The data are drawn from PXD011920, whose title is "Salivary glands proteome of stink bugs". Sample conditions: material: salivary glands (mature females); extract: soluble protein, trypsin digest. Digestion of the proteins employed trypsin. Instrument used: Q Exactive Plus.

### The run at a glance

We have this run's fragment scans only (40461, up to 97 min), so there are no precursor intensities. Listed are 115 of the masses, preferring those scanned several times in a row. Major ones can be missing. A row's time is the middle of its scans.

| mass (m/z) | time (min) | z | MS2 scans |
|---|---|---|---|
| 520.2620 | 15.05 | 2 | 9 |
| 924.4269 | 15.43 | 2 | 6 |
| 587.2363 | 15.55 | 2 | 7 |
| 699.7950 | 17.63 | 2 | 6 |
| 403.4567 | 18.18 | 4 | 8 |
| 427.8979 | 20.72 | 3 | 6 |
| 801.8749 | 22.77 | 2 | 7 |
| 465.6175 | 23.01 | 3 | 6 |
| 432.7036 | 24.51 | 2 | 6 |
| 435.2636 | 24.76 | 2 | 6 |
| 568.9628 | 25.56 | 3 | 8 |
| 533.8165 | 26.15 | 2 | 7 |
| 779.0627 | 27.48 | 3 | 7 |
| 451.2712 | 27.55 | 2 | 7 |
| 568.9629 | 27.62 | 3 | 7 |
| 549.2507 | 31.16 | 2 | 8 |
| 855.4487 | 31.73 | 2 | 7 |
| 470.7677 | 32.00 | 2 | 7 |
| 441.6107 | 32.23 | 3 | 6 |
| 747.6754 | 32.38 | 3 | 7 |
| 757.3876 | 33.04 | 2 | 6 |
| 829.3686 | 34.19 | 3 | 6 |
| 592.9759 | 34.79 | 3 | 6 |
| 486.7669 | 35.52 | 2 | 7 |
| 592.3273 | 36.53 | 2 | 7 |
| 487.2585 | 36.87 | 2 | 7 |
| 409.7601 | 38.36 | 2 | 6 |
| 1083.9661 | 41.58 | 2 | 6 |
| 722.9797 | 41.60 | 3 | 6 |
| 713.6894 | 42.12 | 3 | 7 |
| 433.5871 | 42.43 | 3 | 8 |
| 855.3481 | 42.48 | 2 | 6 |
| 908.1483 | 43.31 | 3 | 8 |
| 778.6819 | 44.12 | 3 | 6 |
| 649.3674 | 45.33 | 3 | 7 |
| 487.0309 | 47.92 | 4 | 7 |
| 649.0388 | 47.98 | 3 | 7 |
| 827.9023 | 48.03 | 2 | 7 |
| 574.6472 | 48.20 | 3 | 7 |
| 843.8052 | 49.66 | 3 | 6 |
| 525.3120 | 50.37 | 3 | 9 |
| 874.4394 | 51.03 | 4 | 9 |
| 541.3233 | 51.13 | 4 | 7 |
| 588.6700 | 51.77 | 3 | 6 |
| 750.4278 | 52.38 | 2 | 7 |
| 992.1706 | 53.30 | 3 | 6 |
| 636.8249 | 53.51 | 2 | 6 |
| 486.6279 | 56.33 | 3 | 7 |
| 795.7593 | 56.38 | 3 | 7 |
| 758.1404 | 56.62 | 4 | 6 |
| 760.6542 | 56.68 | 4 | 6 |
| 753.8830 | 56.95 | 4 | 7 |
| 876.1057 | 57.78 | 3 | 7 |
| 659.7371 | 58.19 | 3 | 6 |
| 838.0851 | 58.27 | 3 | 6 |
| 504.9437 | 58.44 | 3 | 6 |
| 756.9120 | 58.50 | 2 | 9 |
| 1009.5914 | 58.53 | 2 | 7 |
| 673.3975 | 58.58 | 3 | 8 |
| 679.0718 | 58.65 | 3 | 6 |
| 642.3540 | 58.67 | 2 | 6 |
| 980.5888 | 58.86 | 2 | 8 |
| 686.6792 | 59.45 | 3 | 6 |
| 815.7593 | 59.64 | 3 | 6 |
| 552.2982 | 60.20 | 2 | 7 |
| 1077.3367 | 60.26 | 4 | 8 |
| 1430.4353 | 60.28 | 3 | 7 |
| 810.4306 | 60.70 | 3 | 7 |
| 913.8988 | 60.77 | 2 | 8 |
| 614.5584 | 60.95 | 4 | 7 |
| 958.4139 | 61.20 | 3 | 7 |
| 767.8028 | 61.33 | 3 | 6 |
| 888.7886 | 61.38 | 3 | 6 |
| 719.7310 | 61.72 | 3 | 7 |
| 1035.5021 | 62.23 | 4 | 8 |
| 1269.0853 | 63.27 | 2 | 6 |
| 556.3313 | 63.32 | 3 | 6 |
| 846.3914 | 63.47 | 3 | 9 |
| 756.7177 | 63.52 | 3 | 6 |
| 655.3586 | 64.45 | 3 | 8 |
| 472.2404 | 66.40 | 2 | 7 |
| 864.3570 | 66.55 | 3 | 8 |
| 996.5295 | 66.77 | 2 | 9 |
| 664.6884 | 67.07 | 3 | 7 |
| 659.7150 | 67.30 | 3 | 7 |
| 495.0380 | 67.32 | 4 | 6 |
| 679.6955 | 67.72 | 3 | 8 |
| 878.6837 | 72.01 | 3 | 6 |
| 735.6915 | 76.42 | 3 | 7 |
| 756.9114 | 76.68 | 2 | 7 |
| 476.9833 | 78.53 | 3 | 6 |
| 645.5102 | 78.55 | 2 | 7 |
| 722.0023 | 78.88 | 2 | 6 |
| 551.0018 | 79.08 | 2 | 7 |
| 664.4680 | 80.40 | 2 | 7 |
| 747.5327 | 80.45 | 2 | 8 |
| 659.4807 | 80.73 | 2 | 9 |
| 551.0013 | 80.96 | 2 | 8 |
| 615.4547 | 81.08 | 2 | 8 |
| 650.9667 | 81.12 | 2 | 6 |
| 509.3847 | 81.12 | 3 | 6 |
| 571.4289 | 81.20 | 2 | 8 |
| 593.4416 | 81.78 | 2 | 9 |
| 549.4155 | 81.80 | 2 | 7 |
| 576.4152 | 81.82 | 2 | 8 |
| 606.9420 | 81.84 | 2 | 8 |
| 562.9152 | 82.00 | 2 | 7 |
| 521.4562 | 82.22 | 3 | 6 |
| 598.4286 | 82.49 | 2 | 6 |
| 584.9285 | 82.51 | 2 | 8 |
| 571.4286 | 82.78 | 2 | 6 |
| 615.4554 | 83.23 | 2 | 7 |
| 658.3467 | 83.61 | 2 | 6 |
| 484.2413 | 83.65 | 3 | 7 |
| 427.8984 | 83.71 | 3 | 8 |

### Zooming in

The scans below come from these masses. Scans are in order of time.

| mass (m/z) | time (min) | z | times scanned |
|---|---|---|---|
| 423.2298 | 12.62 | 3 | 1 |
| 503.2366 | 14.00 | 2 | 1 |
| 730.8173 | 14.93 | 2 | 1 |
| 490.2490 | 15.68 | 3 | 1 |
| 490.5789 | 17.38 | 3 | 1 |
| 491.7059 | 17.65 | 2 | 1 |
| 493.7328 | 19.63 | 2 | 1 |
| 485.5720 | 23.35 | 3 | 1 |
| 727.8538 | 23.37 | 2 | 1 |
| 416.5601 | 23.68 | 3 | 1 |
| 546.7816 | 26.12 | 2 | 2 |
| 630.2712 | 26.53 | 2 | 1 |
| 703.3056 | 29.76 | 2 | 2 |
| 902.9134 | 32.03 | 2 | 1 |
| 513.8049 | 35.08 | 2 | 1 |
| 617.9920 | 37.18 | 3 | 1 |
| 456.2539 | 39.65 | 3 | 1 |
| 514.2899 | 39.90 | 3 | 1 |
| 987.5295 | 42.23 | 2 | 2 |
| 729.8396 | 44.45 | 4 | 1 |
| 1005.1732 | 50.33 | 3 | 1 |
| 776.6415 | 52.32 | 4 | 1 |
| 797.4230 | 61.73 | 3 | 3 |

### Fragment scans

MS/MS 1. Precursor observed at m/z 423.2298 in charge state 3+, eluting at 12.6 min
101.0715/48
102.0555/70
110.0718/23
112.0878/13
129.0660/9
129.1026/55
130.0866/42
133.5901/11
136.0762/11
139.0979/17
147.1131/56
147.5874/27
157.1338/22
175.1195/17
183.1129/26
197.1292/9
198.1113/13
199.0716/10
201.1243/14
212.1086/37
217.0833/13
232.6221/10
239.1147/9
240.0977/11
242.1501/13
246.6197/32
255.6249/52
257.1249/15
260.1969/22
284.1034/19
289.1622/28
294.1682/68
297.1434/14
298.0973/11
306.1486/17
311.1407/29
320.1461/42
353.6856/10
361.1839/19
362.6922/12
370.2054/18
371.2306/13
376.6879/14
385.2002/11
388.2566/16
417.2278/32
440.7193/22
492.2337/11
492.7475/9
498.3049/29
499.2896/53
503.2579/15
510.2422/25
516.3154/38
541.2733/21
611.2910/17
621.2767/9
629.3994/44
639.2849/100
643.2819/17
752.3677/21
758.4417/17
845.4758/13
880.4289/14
Explained peaks:
| m/z | ion |
|---|---|
| 639.2849 | b5 |
| 102.0555 | Imm-E |
| 294.1682 | b2 |
| 147.1131 | y1 |
| 129.1026 | y1-H2O |
| 499.2896 | y4-NH3 |
| 255.6249 | b4++ |
| 101.0715 | Imm-Q |
| 629.3994 | y5 |
| 320.1461 | b5++ |
| 130.0866 | y1-NH3 |
| 516.3154 | y4 |
| 212.1086 | b3++ |
| 417.2278 | prec-H2O+++ |
| 246.6197 | b4-H2O++ |
| 498.3049 | y4-H2O |
| 311.1407 | b5-H2O++ |
| 147.5874 | b2++ |
| 510.2422 | b4 |
| 110.0718 | Imm-H |
| 440.7193 | b7++ |
| 260.1969 | y2 |
| 752.3677 | b6 |
| 611.2910 | a5 |
| 758.4417 | y6 |
| 388.2566 | y3 |
| 257.1249 | int. QQ |
| 376.6879 | b6++ |
| 880.4289 | b7 |
| 371.2306 | y3-NH3 |
| 242.1501 | int. IQ |
| 217.0833 | int. ES |
| 845.4758 | y7 |
| 112.0878 | Imm-R-NH3 |
| 492.2337 | b4-H2O |
| 199.0716 | int. ES-H2O |
| 621.2767 | b5-H2O |
Peptide matches: {"RHESEIQQIK": "confident"}

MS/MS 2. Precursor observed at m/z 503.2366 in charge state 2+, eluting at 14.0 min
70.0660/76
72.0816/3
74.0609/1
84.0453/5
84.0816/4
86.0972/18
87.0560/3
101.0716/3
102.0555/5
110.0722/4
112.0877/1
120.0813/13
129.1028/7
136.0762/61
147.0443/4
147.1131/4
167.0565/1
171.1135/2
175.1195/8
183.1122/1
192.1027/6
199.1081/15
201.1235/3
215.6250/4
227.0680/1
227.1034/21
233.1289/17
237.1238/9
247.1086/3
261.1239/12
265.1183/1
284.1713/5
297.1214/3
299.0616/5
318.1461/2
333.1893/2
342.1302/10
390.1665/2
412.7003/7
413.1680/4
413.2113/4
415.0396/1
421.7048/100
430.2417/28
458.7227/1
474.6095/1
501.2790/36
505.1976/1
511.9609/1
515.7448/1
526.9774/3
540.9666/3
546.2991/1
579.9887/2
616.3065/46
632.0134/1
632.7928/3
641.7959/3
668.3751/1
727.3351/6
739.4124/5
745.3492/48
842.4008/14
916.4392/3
Explained peaks:
| m/z | ion |
|---|---|
| 421.7048 | y8++ |
| 70.0660 | Imm-P |
| 136.0762 | Imm-Y |
| 745.3492 | y7 |
| 616.3065 | y6 |
| 501.2790 | y5 |
| 430.2417 | y4 |
| 227.1034 | int. PE |
| 233.1289 | a2 |
| 199.1081 | int. PE-CO |
| 842.4008 | y8 |
| 261.1239 | b2 |
| 342.1302 | int. PED |
| 175.1195 | y1 |
| 412.7003 | y8-H2O++ |
| 727.3351 | y7-H2O |
| 102.0555 | Imm-E |
| 84.0453 | Imm-E-H2O |
| 413.1680 | int. PEDA |
| 413.2113 | y4-NH3 |
| 215.6250 | y4++ |
| 390.1665 | b3 |
| 333.1893 | y3 |
| 505.1976 | b4 |
| 112.0877 | Imm-R-NH3 |
Peptide matches: {"YPEDAPSAR": "confident"}

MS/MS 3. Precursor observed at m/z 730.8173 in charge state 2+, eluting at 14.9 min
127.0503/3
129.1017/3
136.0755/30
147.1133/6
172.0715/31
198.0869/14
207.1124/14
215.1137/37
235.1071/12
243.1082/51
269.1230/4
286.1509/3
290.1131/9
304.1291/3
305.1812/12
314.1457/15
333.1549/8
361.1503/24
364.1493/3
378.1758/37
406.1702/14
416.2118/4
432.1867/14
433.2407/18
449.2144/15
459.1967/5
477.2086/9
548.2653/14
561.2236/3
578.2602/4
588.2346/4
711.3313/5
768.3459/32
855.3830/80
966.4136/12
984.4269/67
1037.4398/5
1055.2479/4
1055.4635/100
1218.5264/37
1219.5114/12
Explained peaks:
| m/z | ion |
|---|---|
| 1055.4635 | y10 |
| 855.3830 | y8 |
| 984.4269 | y9 |
| 243.1082 | b4 |
| 215.1137 | a4 |
| 1218.5264 | y11 |
| 378.1758 | a5 |
| 768.3459 | y7 |
| 172.0715 | b3 |
| 136.0755 | Imm-Y |
| 433.2407 | y4 |
| 449.2144 | a6 |
| 548.2653 | y5 |
| 207.1124 | int. AY-CO |
| 406.1702 | b5 |
| 305.1812 | y3 |
| 966.4136 | y9-H2O |
| 235.1071 | int. AY |
| 477.2086 | b6 |
| 147.1133 | y1 |
| 459.1967 | b6-H2O |
| 711.3313 | y6 |
| 416.2118 | y4-NH3 |
| 588.2346 | b7-H2O |
| 129.1017 | y1-H2O |
| 364.1493 | int. YAE |
Peptide matches: {"GGGAYAESGYDQSAK": "confident"}

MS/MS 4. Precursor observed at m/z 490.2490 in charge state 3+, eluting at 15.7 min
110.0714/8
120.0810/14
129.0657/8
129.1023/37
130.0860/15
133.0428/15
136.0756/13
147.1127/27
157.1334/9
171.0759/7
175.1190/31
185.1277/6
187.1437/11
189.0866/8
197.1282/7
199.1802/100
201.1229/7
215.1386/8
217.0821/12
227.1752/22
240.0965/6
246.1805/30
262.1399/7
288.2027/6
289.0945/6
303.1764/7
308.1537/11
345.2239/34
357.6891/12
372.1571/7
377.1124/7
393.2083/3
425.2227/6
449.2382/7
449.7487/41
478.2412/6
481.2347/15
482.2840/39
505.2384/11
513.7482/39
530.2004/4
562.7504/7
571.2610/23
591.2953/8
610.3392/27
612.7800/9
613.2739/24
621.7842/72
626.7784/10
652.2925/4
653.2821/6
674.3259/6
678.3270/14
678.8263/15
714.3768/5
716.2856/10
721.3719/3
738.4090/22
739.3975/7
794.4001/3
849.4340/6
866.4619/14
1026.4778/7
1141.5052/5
Explained peaks:
| m/z | ion |
|---|---|
| 199.1802 | a2 |
| 621.7842 | y10++ |
| 482.2840 | y4 |
| 513.7482 | y8++ |
| 345.2239 | y3 |
| 175.1190 | y1 |
| 610.3392 | y5 |
| 613.2739 | y10-NH3++ |
| 571.2610 | y9++ |
| 227.1752 | b2 |
| 133.0428 | Imm-C(cam) |
| 678.8263 | y11++ 13C |
| 866.4619 | y7 |
| 678.3270 | y11++ |
| 217.0821 | int. TD |
| 505.2384 | y8-NH3++ |
| 187.1437 | int. IT-CO |
| 612.7800 | y10-H2O++ |
| 189.0866 | int. TD-CO |
| 110.0714 | Imm-H |
| 215.1386 | int. IT |
| 197.1282 | int. IT-H2O |
| 377.1124 | int. TDC[+57.0215] |
| 849.4340 | y7-NH3 |
| 288.2027 | y2 |
| 425.2227 | y7-NH3++ |
| 289.0945 | int. C[+57.0215]Q |
| 1141.5052 | y9 |
| 721.3719 | y6-NH3 |
Peptide matches: {"IITDC[+57.0215]QQQHGLR": "confident"}

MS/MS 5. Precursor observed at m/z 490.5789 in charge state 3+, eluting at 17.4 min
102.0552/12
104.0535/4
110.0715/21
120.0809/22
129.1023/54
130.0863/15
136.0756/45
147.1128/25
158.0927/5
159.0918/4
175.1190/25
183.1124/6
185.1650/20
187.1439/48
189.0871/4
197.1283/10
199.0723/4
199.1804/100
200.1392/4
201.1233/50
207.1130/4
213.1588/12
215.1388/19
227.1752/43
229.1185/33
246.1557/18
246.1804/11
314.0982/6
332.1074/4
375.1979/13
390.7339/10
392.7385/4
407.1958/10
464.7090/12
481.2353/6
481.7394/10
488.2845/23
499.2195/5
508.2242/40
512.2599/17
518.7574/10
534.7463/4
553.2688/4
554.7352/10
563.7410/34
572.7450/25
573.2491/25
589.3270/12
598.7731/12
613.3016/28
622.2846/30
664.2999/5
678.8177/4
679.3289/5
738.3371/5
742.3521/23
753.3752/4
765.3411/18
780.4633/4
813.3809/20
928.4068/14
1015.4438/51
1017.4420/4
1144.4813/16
Explained peaks:
| m/z | ion |
|---|---|
| 199.1804 | a2 |
| 1015.4438 | y9 |
| 201.1233 | int. VE-CO |
| 227.1752 | b2 |
| 508.2242 | y9++ |
| 563.7410 | y10-H2O++ |
| 229.1185 | int. VE |
| 622.2846 | y11++ |
| 613.3016 | y5 |
| 175.1190 | y1 |
| 573.2491 | y10++ 13C |
| 572.7450 | y10++ |
| 742.3521 | y6 |
| 110.0715 | Imm-H |
| 185.1650 | int. LV-CO |
| 813.3809 | y7 |
| 246.1557 | y2 |
| 512.2599 | y4 |
| 1144.4813 | y10 |
| 928.4068 | y8 |
| 375.1979 | y3 |
| 464.7090 | y8++ |
| 213.1588 | int. LV |
| 102.0552 | Imm-E |
| 407.1958 | y7++ |
| 314.0982 | int. ESD-H2O |
| 499.2195 | y9-H2O++ |
| 158.0927 | y1-NH3 |
| 332.1074 | int. ESD |
| 678.8177 | y12++ |
Peptide matches: {"ILVESDAETHEAR": "confident"}

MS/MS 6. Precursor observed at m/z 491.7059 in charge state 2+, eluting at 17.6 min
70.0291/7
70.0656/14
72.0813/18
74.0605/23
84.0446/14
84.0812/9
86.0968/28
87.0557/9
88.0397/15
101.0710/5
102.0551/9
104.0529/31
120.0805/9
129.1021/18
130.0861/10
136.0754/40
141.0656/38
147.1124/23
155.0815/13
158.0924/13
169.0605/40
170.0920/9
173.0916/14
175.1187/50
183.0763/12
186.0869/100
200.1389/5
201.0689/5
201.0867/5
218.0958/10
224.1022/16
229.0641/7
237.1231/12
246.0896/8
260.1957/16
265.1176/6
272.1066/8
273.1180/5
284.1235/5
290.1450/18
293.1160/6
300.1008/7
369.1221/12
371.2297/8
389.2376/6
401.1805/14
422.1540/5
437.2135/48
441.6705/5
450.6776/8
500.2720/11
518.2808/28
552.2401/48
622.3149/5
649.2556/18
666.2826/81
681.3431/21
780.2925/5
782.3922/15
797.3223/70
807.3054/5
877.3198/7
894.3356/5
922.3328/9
Explained peaks:
| m/z | ion |
|---|---|
| 186.0869 | b2 |
| 666.2826 | y5 |
| 797.3223 | y6 |
| 175.1187 | y1 |
| 552.2401 | y4 |
| 437.2135 | y3 |
| 169.0605 | b2-NH3 |
| 104.0529 | Imm-M |
| 290.1450 | y2 |
| 649.2556 | y5-NH3 |
| 88.0397 | Imm-D |
| 158.0924 | a2 |
| 218.0958 | int. NM-CO |
| 87.0557 | Imm-N |
| 120.0805 | Imm-F |
| 246.0896 | int. NM |
| 300.1008 | b3-NH3 |
| 273.1180 | y2-NH3 |
| 894.3356 | y7-NH3 |
| 780.2925 | y6-NH3 |
Peptide matches: {"ANMNDFDR": "confident"}

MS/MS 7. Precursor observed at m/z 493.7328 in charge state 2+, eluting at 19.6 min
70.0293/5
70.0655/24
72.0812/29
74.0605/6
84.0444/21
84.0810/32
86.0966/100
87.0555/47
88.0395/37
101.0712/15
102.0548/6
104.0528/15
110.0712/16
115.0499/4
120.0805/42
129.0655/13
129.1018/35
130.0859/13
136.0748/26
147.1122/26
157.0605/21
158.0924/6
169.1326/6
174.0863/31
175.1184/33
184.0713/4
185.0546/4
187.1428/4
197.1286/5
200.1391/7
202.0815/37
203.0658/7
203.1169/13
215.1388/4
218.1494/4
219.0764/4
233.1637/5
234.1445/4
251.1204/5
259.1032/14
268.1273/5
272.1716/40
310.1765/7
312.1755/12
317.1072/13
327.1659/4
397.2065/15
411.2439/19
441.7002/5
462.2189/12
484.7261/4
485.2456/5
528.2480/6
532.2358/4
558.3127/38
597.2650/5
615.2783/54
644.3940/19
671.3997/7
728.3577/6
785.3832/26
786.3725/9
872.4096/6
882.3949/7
Explained peaks:
| m/z | ion |
|---|---|
| 86.0966 | Imm-L/I |
| 615.2783 | y5 |
| 87.0555 | a1 |
| 202.0815 | b2 |
| 129.1018 | y1-H2O |
| 84.0810 | Imm-K-NH3 |
| 174.0863 | a2 |
| 785.3832 | y7 |
| 136.0748 | Imm-Y |
| 147.1122 | y1 |
| 397.2065 | y3 |
| 104.0528 | Imm-M |
| 259.1032 | b3 |
| 130.0859 | y1-NH3 |
| 310.1765 | y2 |
| 528.2480 | y4 |
| 872.4096 | y8 |
| 728.3577 | y6 |
| 597.2650 | y5-H2O |
| 185.0546 | b2-NH3 |
| 484.7261 | prec-H2O++ |
| 184.0713 | b2-H2O |
Peptide matches: {"NSGISMSYK": "confident"}

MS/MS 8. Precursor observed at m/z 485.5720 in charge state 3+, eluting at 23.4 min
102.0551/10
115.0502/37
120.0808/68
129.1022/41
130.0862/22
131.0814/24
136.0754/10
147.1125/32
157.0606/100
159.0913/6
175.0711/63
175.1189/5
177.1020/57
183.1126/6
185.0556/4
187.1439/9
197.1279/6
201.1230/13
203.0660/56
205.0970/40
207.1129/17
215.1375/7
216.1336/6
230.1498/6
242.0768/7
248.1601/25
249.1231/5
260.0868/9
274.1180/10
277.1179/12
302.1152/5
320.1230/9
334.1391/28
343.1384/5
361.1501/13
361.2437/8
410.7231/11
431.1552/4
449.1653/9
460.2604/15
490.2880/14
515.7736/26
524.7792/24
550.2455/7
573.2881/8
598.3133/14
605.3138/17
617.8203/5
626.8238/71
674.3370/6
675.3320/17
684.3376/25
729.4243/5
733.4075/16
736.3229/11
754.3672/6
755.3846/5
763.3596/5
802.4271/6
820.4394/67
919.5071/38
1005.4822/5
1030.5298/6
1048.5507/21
Explained peaks:
| m/z | ion |
|---|---|
| 626.8238 | y11++ |
| 120.0808 | Imm-F |
| 820.4394 | y7 |
| 175.0711 | a2 |
| 177.1020 | int. GF-CO |
| 203.0660 | b2 |
| 129.1022 | y1-H2O |
| 205.0970 | int. GF |
| 919.5071 | y8 |
| 147.1125 | y1 |
| 334.1391 | int. GFE |
| 515.7736 | y9-H2O++ |
| 248.1601 | y2 |
| 684.3376 | y12++ |
| 524.7792 | y9++ |
| 130.0862 | y1-NH3 |
| 1048.5507 | y9 |
| 605.3138 | y5 |
| 675.3320 | y12-H2O++ |
| 733.4075 | y6 |
| 460.2604 | y8++ |
| 598.3133 | y10++ |
| 490.2880 | y4 |
| 277.1179 | int. FE |
| 410.7231 | y7++ |
| 102.0551 | Imm-E |
| 187.1439 | int. LT-CO |
| 260.0868 | b3 |
| 449.1653 | int. DGFE |
| 320.1230 | int. DGF |
| 361.2437 | y3 |
| 215.1375 | int. LT |
| 242.0768 | b3-H2O |
| 230.1498 | y2-H2O |
| 802.4271 | y7-H2O |
| 216.1336 | int. SK |
| 197.1279 | int. LT-H2O |
| 249.1231 | int. FE-CO |
| 617.8203 | y11-H2O++ |
| 185.0556 | b2-H2O |
Peptide matches: {"SDGFEVSKDELTK": "confident"}

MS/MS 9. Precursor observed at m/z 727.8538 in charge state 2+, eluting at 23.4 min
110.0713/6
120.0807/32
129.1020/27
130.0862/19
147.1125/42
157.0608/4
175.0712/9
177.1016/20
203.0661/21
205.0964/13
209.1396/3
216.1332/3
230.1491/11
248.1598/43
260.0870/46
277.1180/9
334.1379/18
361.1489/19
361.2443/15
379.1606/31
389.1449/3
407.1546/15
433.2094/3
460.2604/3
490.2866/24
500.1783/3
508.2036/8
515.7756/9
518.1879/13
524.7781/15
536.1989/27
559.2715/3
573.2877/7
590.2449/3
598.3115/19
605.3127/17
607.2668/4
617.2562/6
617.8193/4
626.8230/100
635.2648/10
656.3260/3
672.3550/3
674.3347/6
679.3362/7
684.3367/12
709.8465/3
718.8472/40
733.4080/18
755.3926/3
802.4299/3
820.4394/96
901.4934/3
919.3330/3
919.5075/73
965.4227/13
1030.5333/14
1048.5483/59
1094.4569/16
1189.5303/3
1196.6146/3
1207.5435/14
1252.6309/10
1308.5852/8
The same neutral mass as scan 8, at another charge and at about the same time. The peaks in common include scan 8's y7, y8, y8++, y9, y9++, y10++, y11++ and y12++.
Explained peaks:
| m/z | ion |
|---|---|
| 626.8230 | y11++ |
| 820.4394 | y7 |
| 919.5075 | y8 |
| 1048.5483 | y9 |
| 260.0870 | b3 |
| 248.1598 | y2 |
| 147.1125 | y1 |
| 718.8472 | prec-H2O++ |
| 120.0807 | Imm-F |
| 379.1606 | a4 |
| 129.1020 | y1-H2O |
| 536.1989 | b5 |
| 490.2866 | y4 |
| 203.0661 | b2 |
| 177.1016 | int. GF-CO |
| 130.0862 | y1-NH3 |
| 598.3115 | y10++ |
| 733.4080 | y6 |
| 334.1379 | int. GFE |
| 605.3127 | y5 |
| 1094.4569 | b10 |
| 407.1546 | b4 |
| 361.2443 | y3 |
| 524.7781 | y9++ |
| 1207.5435 | b11 |
| 1030.5333 | y9-H2O |
| 205.0964 | int. GF |
| 518.1879 | b5-H2O |
| 965.4227 | b9 |
| 684.3367 | y12++ |
| 230.1491 | y2-H2O |
| 1252.6309 | y11 |
| 635.2648 | b6 |
| 277.1180 | int. FE |
| 175.0712 | a2 |
| 515.7756 | y9-H2O++ |
| 508.2036 | a5 |
| 1308.5852 | b12 |
| 617.2562 | b6-H2O |
| 607.2668 | a6 |
| 617.8193 | y11-H2O++ |
| 389.1449 | b4-H2O |
| 802.4299 | y7-H2O |
| 433.2094 | int. GFEV |
| 901.4934 | y8-H2O |
| 460.2604 | y8++ |
| 216.1332 | int. SK |
| 1189.5303 | b11-H2O |
Peptide matches: {"SDGFEVSKDELTK": "confident"}

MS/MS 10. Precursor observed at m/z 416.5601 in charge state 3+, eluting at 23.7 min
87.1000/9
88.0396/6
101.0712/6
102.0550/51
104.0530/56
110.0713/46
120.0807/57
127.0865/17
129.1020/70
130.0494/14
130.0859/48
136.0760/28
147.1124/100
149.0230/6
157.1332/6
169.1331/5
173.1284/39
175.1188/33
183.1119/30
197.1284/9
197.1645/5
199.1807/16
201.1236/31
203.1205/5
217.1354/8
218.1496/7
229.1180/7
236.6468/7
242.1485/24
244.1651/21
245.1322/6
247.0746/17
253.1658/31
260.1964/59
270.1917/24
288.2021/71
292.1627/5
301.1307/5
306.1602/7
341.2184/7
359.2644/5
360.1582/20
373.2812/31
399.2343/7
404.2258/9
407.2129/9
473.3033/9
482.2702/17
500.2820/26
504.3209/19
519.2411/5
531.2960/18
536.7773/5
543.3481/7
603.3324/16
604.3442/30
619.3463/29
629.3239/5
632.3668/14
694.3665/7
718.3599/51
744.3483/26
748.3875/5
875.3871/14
Explained peaks:
| m/z | ion |
|---|---|
| 147.1124 | y1 |
| 129.1020 | y1-H2O |
| 260.1964 | y2 |
| 104.0530 | Imm-M |
| 102.0550 | Imm-E |
| 130.0859 | y1-NH3 |
| 373.2812 | y3 |
| 253.1658 | b2-NH3 |
| 619.3463 | y5 |
| 744.3483 | b6 |
| 500.2820 | b4 |
| 270.1917 | b2 |
| 360.1582 | int. DML |
| 504.3209 | y4 |
| 127.0865 | b2-NH3++ |
| 482.2702 | b4-H2O |
| 875.3871 | b7 |
| 399.2343 | b3 |
| 306.1602 | b5-H2O++ |
| 88.0396 | Imm-D |
| 629.3239 | b5 |
| 748.3875 | y6 |
Peptide matches: {"LRETEDMLIK": "confident"}

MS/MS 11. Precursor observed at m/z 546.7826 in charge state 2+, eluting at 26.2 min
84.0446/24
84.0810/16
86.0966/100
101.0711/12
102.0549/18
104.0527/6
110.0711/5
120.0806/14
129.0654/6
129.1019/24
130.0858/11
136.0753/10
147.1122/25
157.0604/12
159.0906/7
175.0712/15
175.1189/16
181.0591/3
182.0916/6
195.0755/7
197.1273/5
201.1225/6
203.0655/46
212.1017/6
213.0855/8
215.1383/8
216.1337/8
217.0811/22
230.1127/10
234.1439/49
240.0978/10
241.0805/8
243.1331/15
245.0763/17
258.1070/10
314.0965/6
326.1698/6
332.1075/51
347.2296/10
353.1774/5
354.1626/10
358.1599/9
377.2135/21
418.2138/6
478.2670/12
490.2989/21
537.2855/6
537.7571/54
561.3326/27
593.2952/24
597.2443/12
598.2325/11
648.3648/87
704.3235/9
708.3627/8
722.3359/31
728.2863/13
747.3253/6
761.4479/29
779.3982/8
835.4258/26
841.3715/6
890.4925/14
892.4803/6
Explained peaks:
| m/z | ion |
|---|---|
| 86.0966 | Imm-L/I |
| 648.3648 | y6 |
| 332.1075 | b3 |
| 203.0655 | b2 |
| 761.4479 | y7 |
| 561.3326 | y5 |
| 84.0446 | Imm-E-H2O |
| 490.2989 | y4 |
| 377.2135 | y3 |
| 102.0549 | Imm-E |
| 175.1189 | y1 |
| 175.0712 | a2 |
| 890.4925 | y8 |
| 358.1599 | int. DEL |
| 314.0965 | b3-H2O |
Peptide matches: {"SDELSALTTR": "confident"}

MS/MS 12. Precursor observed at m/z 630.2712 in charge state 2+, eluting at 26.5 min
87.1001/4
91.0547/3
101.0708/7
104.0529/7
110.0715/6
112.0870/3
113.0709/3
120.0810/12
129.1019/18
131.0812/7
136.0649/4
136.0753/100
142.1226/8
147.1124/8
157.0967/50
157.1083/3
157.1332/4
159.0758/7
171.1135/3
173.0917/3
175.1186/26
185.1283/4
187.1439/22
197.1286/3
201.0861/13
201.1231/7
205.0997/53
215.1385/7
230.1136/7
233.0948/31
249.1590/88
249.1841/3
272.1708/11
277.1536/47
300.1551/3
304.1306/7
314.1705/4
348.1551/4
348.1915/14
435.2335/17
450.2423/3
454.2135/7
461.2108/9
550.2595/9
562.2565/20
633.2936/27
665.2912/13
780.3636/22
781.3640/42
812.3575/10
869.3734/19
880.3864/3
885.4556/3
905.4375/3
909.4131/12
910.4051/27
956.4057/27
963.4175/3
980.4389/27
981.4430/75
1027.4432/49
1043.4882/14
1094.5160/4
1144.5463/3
Explained peaks:
| m/z | ion |
|---|---|
| 136.0753 | Imm-Y |
| 205.0997 | a2 |
| 1027.4432 | y9 |
| 233.0948 | b2 |
| 956.4057 | y8 |
| 175.1186 | y1 |
| 869.3734 | y7 |
| 435.2335 | y3 |
| 665.2912 | y5 |
| 120.0810 | Imm-F |
| 272.1708 | y2 |
| 812.3575 | y6 |
| 550.2595 | y4 |
| 104.0529 | Imm-M |
| 304.1306 | b3 |
| 157.1083 | y1-H2O |
| 112.0870 | Imm-R-NH3 |
Peptide matches: {"TMASGFDDYPR": "confident"}

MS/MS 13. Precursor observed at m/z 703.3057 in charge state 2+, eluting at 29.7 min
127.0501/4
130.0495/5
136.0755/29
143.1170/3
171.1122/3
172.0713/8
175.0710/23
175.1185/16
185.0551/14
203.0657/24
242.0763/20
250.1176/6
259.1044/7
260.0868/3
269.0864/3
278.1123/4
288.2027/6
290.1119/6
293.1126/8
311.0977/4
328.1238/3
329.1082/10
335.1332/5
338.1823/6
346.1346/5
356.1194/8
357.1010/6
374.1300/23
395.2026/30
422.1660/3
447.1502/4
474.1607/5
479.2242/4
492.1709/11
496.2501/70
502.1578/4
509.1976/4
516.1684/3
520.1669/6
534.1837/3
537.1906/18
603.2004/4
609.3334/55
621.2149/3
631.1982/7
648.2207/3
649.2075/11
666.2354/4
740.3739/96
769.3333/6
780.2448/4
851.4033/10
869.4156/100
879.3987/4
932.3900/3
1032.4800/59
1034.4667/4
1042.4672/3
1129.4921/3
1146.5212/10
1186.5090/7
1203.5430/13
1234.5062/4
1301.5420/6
Explained peaks:
| m/z | ion |
|---|---|
| 869.4156 | y7 |
| 740.3739 | y6 |
| 496.2501 | y4 |
| 1032.4800 | y8 |
| 609.3334 | y5 |
| 395.2026 | y3 |
| 136.0755 | Imm-Y |
| 203.0657 | b2 |
| 175.0710 | a2 |
| 374.1300 | b4 |
| 242.0763 | b3-H2O |
| 537.1906 | b5 |
| 175.1185 | y1 |
| 185.0551 | b2-H2O |
| 1203.5430 | y10 |
| 649.2075 | b6-NH3 |
| 851.4033 | y7-H2O |
| 1146.5212 | y9 |
| 172.0713 | int. GN |
| 356.1194 | b4-H2O |
| 293.1126 | int. YE |
| 1186.5090 | y10-NH3 |
| 259.1044 | int. SGN |
| 357.1010 | b4-NH3 |
| 520.1669 | b5-NH3 |
| 250.1176 | int. NY-CO |
| 338.1823 | y2 |
| 335.1332 | int. GNY |
| 346.1346 | a4 |
| 666.2354 | b6 |
| 479.2242 | y4-NH3 |
| 278.1123 | int. NY |
| 780.2448 | b7-NH3 |
| 509.1976 | a5 |
| 260.0868 | b3 |
| 648.2207 | b6-H2O |
| 1129.4921 | y9-NH3 |
| 422.1660 | int. SGNY |
Peptide matches: {"DSGNYEMITGYR": "confident"}

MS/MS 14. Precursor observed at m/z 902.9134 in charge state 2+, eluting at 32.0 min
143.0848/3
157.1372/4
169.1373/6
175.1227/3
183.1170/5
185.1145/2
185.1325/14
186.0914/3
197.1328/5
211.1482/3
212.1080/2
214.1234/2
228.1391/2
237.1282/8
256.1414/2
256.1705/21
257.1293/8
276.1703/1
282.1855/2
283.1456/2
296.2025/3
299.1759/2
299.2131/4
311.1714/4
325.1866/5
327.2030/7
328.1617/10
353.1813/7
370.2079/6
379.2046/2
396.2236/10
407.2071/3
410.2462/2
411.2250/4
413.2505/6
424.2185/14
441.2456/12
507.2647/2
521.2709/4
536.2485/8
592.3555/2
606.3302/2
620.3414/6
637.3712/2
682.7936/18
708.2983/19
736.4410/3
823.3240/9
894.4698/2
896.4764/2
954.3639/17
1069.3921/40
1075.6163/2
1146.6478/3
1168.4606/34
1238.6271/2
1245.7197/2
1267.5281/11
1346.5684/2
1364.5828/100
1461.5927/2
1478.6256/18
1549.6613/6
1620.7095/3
Explained peaks:
| m/z | ion |
|---|---|
| 1364.5828 | y12 |
| 1069.3921 | y9 |
| 1168.4606 | y10 |
| 708.2983 | y6 |
| 682.7936 | y12++ |
| 1478.6256 | y13 |
| 954.3639 | y8 |
| 424.2185 | b5-NH3 |
| 441.2456 | b5 |
| 1267.5281 | y11 |
| 328.1617 | int. AAAN |
| 823.3240 | y7 |
| 536.2485 | y4 |
| 327.2030 | b4 |
| 1549.6613 | y14 |
| 620.3414 | b7-NH3 |
| 413.2505 | a5 |
| 521.2709 | b6-NH3 |
| 311.1714 | int. NPV |
| 411.2250 | int. PVVD |
| 407.2071 | y3 |
| 1620.7095 | y15 |
| 736.4410 | b8 |
| 637.3712 | b7 |
| 1461.5927 | y13-NH3 |
| 1346.5684 | y12-H2O |
| 276.1703 | y2 |
Peptide matches: {"IAAANPVVDMDGDEMTR": "confident"}

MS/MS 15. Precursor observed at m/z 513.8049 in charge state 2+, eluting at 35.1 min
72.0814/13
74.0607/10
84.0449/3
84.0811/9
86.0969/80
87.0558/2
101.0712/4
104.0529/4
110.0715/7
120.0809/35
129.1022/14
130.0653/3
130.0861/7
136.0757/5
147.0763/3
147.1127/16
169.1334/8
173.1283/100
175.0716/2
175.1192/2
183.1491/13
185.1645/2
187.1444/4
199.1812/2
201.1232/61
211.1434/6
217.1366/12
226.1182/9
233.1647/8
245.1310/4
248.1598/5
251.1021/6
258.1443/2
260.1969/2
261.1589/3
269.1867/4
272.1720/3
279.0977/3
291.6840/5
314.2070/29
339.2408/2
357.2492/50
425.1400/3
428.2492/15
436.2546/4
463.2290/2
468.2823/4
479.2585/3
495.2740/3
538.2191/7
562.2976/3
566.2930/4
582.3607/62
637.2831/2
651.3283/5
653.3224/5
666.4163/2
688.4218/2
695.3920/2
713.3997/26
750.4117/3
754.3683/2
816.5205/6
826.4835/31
Explained peaks:
| m/z | ion |
|---|---|
| 173.1283 | a2 |
| 86.0969 | Imm-L/I |
| 582.3607 | y5 |
| 201.1232 | b2 |
| 357.2492 | y3 |
| 826.4835 | y7 |
| 314.2070 | b3 |
| 713.3997 | y6 |
| 147.1127 | y1 |
| 129.1022 | y1-H2O |
| 183.1491 | int. PL-CO |
| 217.1366 | int. LM-CO |
| 84.0811 | Imm-K-NH3 |
| 226.1182 | int. PQ |
| 130.0861 | y1-NH3 |
| 211.1434 | int. PL |
| 291.6840 | y5++ |
| 245.1310 | int. LM |
| 436.2546 | int. PQPL |
| 101.0712 | Imm-Q |
| 104.0529 | Imm-M |
| 468.2823 | y4-NH3 |
| 84.0449 | Imm-Q-NH3 |
| 260.1969 | y2 |
| 339.2408 | y3-H2O |
Peptide matches: {"SLLMPQPLK": "fairly confident"}

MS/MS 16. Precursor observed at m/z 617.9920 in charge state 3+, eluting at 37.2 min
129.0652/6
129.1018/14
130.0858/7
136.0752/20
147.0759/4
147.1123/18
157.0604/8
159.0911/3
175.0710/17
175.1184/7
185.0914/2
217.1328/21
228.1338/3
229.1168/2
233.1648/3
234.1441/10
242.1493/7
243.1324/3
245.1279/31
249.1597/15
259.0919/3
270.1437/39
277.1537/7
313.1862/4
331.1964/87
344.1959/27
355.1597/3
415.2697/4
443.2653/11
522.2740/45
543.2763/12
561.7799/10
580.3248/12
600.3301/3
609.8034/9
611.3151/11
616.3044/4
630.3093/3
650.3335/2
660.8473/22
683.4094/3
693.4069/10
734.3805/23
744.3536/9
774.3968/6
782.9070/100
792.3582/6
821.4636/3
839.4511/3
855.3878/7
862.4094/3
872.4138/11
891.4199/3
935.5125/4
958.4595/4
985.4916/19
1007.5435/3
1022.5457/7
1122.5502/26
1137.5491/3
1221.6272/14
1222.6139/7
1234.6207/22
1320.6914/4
Explained peaks:
| m/z | ion |
|---|---|
| 782.9070 | y14++ |
| 331.1964 | y3 |
| 522.2740 | y14+++ |
| 270.1437 | b3-H2O |
| 245.1279 | int. PF |
| 344.1959 | int. PFV |
| 1122.5502 | y10 |
| 734.3805 | y13++ |
| 660.8473 | y12++ |
| 217.1328 | int. PF-CO |
| 985.4916 | y9 |
| 147.1123 | y1 |
| 175.0710 | b2 |
| 1221.6272 | y11 |
| 129.1018 | y1-H2O |
| 580.3248 | int. PFVVH |
| 543.2763 | y5 |
| 443.2653 | int. PFVV |
| 611.3151 | y11++ |
| 872.4138 | y8 |
| 561.7799 | y10++ |
| 234.1441 | y2 |
| 693.4069 | int. PFVVHL |
| 744.3536 | y7 |
| 157.0604 | b2-H2O |
| 855.3878 | y8-NH3 |
| 130.0858 | y1-NH3 |
| 242.1493 | int. LQ |
| 774.3968 | y14-NH3++ |
| 147.0759 | a2 |
| 1320.6914 | y12 |
| 313.1862 | y3-H2O |
| 630.3093 | y6 |
| 839.4511 | y15++ |
| 185.0914 | int. SP |
Peptide matches: {"SSLPFVVHLQNSPDPSK": "confident"}

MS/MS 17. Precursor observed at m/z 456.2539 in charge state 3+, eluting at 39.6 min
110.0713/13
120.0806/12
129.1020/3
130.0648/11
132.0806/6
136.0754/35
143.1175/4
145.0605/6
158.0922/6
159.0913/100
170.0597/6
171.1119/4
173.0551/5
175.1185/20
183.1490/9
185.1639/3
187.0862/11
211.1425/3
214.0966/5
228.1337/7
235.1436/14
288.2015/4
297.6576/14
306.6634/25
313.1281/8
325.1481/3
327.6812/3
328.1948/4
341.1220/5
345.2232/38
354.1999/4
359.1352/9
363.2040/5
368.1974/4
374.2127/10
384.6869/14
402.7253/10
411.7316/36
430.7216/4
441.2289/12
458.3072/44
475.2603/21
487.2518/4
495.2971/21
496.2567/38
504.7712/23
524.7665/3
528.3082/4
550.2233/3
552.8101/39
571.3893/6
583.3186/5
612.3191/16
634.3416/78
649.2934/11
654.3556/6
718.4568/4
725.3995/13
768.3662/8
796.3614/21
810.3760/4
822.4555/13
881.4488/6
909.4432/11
Explained peaks:
| m/z | ion |
|---|---|
| 634.3416 | y10++ |
| 458.3072 | y4 |
| 552.8101 | y9++ |
| 345.2232 | y3 |
| 136.0754 | Imm-Y |
| 796.3614 | b6 |
| 495.2971 | y8++ |
| 175.1185 | y1 |
| 235.1436 | a2 |
| 120.0806 | Imm-F |
| 649.2934 | b5 |
| 909.4432 | b7 |
| 768.3662 | a6 |
| 881.4488 | a7 |
| 571.3893 | y5 |
| 158.0922 | y1-NH3 |
| 171.1119 | int. LG |
| 718.4568 | y6 |
| 288.2015 | y2 |
| 143.1175 | int. LG-CO |
| 328.1948 | y3-NH3 |
| 550.2233 | int. YDRD |
| 325.1481 | b5++ |
Peptide matches: {"VYDRDFLLGLR": "confident"}
Probably co-isolated: DGWWPLHTAAGR, charge 3, m/z 456.23; its peaks: b2 173.0551, b3 359.1352, y4 374.2127, y5 475.2603, y6 612.3191, y7 725.3995, y8 822.4555

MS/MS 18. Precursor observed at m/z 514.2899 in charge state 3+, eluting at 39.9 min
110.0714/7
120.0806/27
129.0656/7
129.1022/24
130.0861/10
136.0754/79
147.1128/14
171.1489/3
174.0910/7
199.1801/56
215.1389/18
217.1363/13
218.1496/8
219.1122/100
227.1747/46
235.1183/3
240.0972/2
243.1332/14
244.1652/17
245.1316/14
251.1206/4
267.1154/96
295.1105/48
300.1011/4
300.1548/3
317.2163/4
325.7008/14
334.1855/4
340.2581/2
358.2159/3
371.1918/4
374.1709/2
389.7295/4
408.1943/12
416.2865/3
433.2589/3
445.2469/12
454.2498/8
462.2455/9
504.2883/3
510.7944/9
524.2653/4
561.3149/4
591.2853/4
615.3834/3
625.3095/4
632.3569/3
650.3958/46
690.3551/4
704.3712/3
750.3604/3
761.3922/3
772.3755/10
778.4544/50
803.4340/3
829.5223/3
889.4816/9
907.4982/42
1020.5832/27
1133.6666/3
Explained peaks:
| m/z | ion |
|---|---|
| 267.1154 | a2 |
| 136.0754 | Imm-Y |
| 199.1801 | int. LL-CO |
| 778.4544 | y8 |
| 295.1105 | b2 |
| 227.1747 | int. LL |
| 650.3958 | y6 |
| 907.4982 | y9 |
| 1020.5832 | y10 |
| 129.1022 | y1-H2O |
| 215.1389 | int. LE-CO |
| 325.7008 | y6++ |
| 147.1128 | y1 |
| 245.1316 | int. ML |
| 243.1332 | int. LE |
| 217.1363 | int. ML-CO |
| 408.1943 | b3 |
| 445.2469 | y9-H2O++ |
| 130.0861 | y1-NH3 |
| 510.7944 | y10++ |
| 889.4816 | y9-H2O |
| 218.1496 | y2 |
| 454.2498 | y9++ |
| 110.0714 | Imm-H |
| 129.0656 | int. GA |
| 371.1918 | int. LEGA |
| 334.1855 | int. PHV |
| 317.2163 | y3 |
| 389.7295 | y8++ |
| 416.2865 | y4 |
| 235.1183 | int. PH |
| 300.1548 | int. LEG |
| 358.2159 | int. MLL |
| 1133.6666 | y11 |
| 504.2883 | int. PHVVA |
| 340.2581 | int. LLL |
Peptide matches: {"YMLLLEGAPHVVAK": "confident"}

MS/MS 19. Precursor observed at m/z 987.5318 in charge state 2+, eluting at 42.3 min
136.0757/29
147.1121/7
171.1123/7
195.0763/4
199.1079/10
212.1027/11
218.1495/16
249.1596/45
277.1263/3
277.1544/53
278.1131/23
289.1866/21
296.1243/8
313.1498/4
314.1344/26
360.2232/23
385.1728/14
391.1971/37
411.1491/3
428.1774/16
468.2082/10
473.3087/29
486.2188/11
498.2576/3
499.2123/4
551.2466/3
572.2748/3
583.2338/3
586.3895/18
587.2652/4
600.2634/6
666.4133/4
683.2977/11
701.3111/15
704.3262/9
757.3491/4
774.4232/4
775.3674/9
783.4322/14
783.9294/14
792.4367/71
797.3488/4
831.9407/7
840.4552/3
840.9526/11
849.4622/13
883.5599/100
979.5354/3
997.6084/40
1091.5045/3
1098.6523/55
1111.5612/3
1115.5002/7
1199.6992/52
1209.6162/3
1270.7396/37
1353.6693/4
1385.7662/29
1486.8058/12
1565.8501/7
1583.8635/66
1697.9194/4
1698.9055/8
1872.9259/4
Explained peaks: no assignments
Peptide matches: no confident match

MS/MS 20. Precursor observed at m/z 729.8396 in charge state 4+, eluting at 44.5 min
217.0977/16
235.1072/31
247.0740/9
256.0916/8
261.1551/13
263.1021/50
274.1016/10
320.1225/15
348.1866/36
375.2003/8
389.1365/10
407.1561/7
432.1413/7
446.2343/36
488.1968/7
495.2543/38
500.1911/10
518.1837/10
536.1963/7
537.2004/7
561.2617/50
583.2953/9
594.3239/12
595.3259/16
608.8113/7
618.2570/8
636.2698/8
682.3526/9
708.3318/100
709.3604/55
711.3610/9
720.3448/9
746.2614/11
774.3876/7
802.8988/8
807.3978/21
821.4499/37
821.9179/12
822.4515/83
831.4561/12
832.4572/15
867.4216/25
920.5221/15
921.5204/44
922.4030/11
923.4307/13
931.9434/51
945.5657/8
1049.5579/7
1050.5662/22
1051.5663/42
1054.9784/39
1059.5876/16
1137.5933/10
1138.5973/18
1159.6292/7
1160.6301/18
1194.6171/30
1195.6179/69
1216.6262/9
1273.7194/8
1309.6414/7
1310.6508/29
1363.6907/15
Explained peaks:
| m/z | ion |
|---|---|
| 708.3318 | y6 |
| 931.9434 | b17++ |
| 561.2617 | y5 |
| 1054.9784 | b19++ |
| 446.2343 | y4 |
| 867.4216 | b16++ |
| 807.3978 | y7 |
| 1363.6907 | b12 |
| 261.1551 | b2 |
| 923.4307 | y25+++ |
| 274.1016 | int. SGE |
| 583.2953 | b5 |
| 682.3526 | b12++ |
| 1216.6262 | b11 |
| 720.3448 | b7-NH3 |
| 375.2003 | b3 |
| 256.0916 | int. SGE-H2O |
| 802.8988 | b15++ |
| 774.3876 | b14++ |
| 608.8113 | b11++ |
Peptide matches: {"FLNHAGPQTIHFPSGEEMDVFDAAER via the M+1 peak": "confident"}

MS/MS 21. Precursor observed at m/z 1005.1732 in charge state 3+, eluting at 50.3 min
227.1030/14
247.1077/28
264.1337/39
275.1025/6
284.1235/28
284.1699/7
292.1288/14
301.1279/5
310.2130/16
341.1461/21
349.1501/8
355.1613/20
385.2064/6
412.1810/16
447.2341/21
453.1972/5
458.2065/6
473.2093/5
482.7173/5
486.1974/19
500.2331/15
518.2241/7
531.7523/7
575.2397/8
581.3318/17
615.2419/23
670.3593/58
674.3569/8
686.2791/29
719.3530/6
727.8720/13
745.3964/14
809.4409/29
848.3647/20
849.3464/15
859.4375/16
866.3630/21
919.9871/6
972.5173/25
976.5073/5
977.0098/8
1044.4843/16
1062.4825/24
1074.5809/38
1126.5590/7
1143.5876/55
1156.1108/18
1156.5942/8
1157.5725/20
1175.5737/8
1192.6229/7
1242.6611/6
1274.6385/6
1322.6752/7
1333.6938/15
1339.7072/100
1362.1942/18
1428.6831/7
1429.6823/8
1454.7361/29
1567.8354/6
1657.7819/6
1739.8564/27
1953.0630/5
Explained peaks:
| m/z | ion |
|---|---|
| 1339.7072 | y12 |
| 670.3593 | y12++ |
| 1143.5876 | y10 |
| 264.1337 | a2 |
| 1074.5809 | y20++ |
| 686.2791 | b7-NH3 |
| 1454.7361 | y13 |
| 284.1235 | int. PGE |
| 1739.8564 | y16 |
| 972.5173 | y8 |
| 1062.4825 | b10 |
| 615.2419 | b6-NH3 |
| 341.1461 | int. GPGE |
| 866.3630 | b8 |
| 447.2341 | y3 |
| 848.3647 | b8-H2O |
| 1157.5725 | b11-H2O |
| 355.1613 | int. PGEA |
| 486.1974 | b5-NH3 |
| 1156.1108 | y21++ |
| 581.3318 | int. PVLVGD |
| 859.4375 | y7 |
| 1044.4843 | b10-H2O |
| 310.2130 | int. PVL |
| 849.3464 | b8-NH3 |
| 745.3964 | y6 |
| 292.1288 | b2 |
| 727.8720 | y13++ |
| 977.0098 | y18++ 13C |
| 674.3569 | y5 |
| 349.1501 | b3 |
| 1175.5737 | b11 |
| 1429.6823 | b14-NH3 |
| 1322.6752 | y12-NH3 |
| 284.1699 | y2 |
| 518.2241 | int. PGEAY |
| 1428.6831 | b14-H2O |
| 1126.5590 | y10-NH3 |
| 919.9871 | y17++ |
| 275.1025 | b2-NH3 |
| 385.2064 | int. LVGD |
| 1567.8354 | y14 |
| 1242.6611 | y11 |
| 719.3530 | y13-NH3++ |
| 1657.7819 | b16-NH3 |
| 1274.6385 | b12 |
| 301.1279 | int. YH |
| 976.5073 | y18++ |
Peptide matches: {"QYGPGEAYPVLVGDIDPVGNLNANIYHK": "confident"}

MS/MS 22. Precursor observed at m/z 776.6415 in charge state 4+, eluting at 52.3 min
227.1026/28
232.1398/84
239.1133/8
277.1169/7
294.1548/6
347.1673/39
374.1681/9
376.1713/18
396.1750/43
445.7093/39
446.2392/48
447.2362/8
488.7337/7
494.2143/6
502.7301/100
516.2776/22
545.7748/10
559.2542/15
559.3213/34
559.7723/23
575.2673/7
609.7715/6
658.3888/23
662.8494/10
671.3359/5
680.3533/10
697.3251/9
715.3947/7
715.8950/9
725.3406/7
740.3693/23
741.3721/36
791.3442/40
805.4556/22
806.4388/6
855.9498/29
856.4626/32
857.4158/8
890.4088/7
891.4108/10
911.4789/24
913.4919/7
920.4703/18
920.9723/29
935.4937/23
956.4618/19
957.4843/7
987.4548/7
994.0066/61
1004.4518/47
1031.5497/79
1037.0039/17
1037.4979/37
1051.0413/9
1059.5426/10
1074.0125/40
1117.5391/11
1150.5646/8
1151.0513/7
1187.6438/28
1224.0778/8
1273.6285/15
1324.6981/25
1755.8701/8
Explained peaks:
| m/z | ion |
|---|---|
| 502.7301 | b9++ |
| 232.1398 | y2 |
| 1031.5497 | y9 |
| 994.0066 | y18++ |
| 446.2392 | y4 |
| 1004.4518 | b9 |
| 396.1750 | b7++ |
| 791.3442 | b7 |
| 347.1673 | y3 |
| 445.7093 | b8++ |
| 1037.4979 | b19++ 13C |
| 559.3213 | y5 |
| 920.9723 | y17++ 13C |
| 855.9498 | y16++ |
| 227.1026 | int. PE |
| 1187.6438 | y11 |
| 1324.6981 | y12 |
| 911.4789 | y17-H2O++ |
| 658.3888 | y6 |
| 516.2776 | y9++ |
| 805.4556 | y7 |
| 920.4703 | y17++ |
| 376.1713 | b3 |
| 1037.0039 | b19++ |
| 1117.5391 | b10 |
| 662.8494 | y12++ |
| 374.1681 | int. PEF |
| 697.3251 | b12++ |
| 239.1133 | b2 |
| 890.4088 | b8 |
| 987.4548 | b18++ |
| 575.2673 | b5 |
| 277.1169 | int. FE |
| 494.2143 | b9-NH3++ |
| 294.1548 | int. VHG |
Peptide matches: {"THHQATDVNIFEGMVVHGVPEFVIVN[+0.9840]GR": "confident"}

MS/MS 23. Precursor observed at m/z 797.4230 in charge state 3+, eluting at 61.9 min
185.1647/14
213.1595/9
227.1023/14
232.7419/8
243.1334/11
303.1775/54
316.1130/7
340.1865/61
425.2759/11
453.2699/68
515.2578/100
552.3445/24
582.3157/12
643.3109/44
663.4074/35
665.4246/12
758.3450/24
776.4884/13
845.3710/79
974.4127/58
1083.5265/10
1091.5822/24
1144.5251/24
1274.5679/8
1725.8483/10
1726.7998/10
Explained peaks:
| m/z | ion |
|---|---|
| 515.2578 | y4 |
| 845.3710 | y7 |
| 453.2699 | int. LPEI |
| 340.1865 | int. LPE |
| 974.4127 | y8 |
| 303.1775 | y2 |
| 643.3109 | y5 |
| 663.4074 | int. PEIIPI |
| 1144.5251 | y10 |
| 758.3450 | y6 |
| 552.3445 | b5 |
| 227.1023 | int. PE |
| 185.1647 | a2 |
| 582.3157 | int. PILEE |
| 665.4246 | b6 |
| 243.1334 | int. EI |
| 1725.8483 | y15 |
| 213.1595 | b2 |
| 316.1130 | int. EEG |
Peptide matches: {"VLPEIIPILEEGLESDQPDQR": "confident"}

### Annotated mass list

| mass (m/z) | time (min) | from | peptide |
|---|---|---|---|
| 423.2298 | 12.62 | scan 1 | RHESEIQQIK |
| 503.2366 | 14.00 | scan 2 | YPEDAPSAR |
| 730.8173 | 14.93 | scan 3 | GGGAYAESGYDQSAK |
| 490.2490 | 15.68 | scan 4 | IITDC[+57.0215]QQQHGLR |
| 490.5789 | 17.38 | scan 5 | ILVESDAETHEAR |
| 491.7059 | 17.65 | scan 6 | ANMNDFDR |
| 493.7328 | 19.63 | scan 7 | NSGISMSYK |
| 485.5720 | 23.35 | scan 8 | SDGFEVSKDELTK |
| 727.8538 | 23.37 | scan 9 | SDGFEVSKDELTK |
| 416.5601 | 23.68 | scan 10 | LRETEDMLIK |
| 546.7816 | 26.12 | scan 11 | SDELSALTTR |
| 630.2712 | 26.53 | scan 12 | TMASGFDDYPR |
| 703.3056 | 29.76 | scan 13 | DSGNYEMITGYR |
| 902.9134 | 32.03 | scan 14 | IAAANPVVDMDGDEMTR |
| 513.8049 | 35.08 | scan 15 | SLLMPQPLK |
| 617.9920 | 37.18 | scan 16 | SSLPFVVHLQNSPDPSK |
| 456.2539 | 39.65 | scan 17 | VYDRDFLLGLR |
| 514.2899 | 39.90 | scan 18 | YMLLLEGAPHVVAK |
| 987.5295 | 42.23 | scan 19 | not assigned |
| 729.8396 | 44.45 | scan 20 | FLNHAGPQTIHFPSGEEMDVFDAAER via the M+1 peak |
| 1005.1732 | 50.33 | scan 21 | QYGPGEAYPVLVGDIDPVGNLNANIYHK |
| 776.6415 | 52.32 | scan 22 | THHQATDVNIFEGMVVHGVPEFVIVN[+0.9840]GR |
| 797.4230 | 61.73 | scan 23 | VLPEIIPILEEGLESDQPDQR |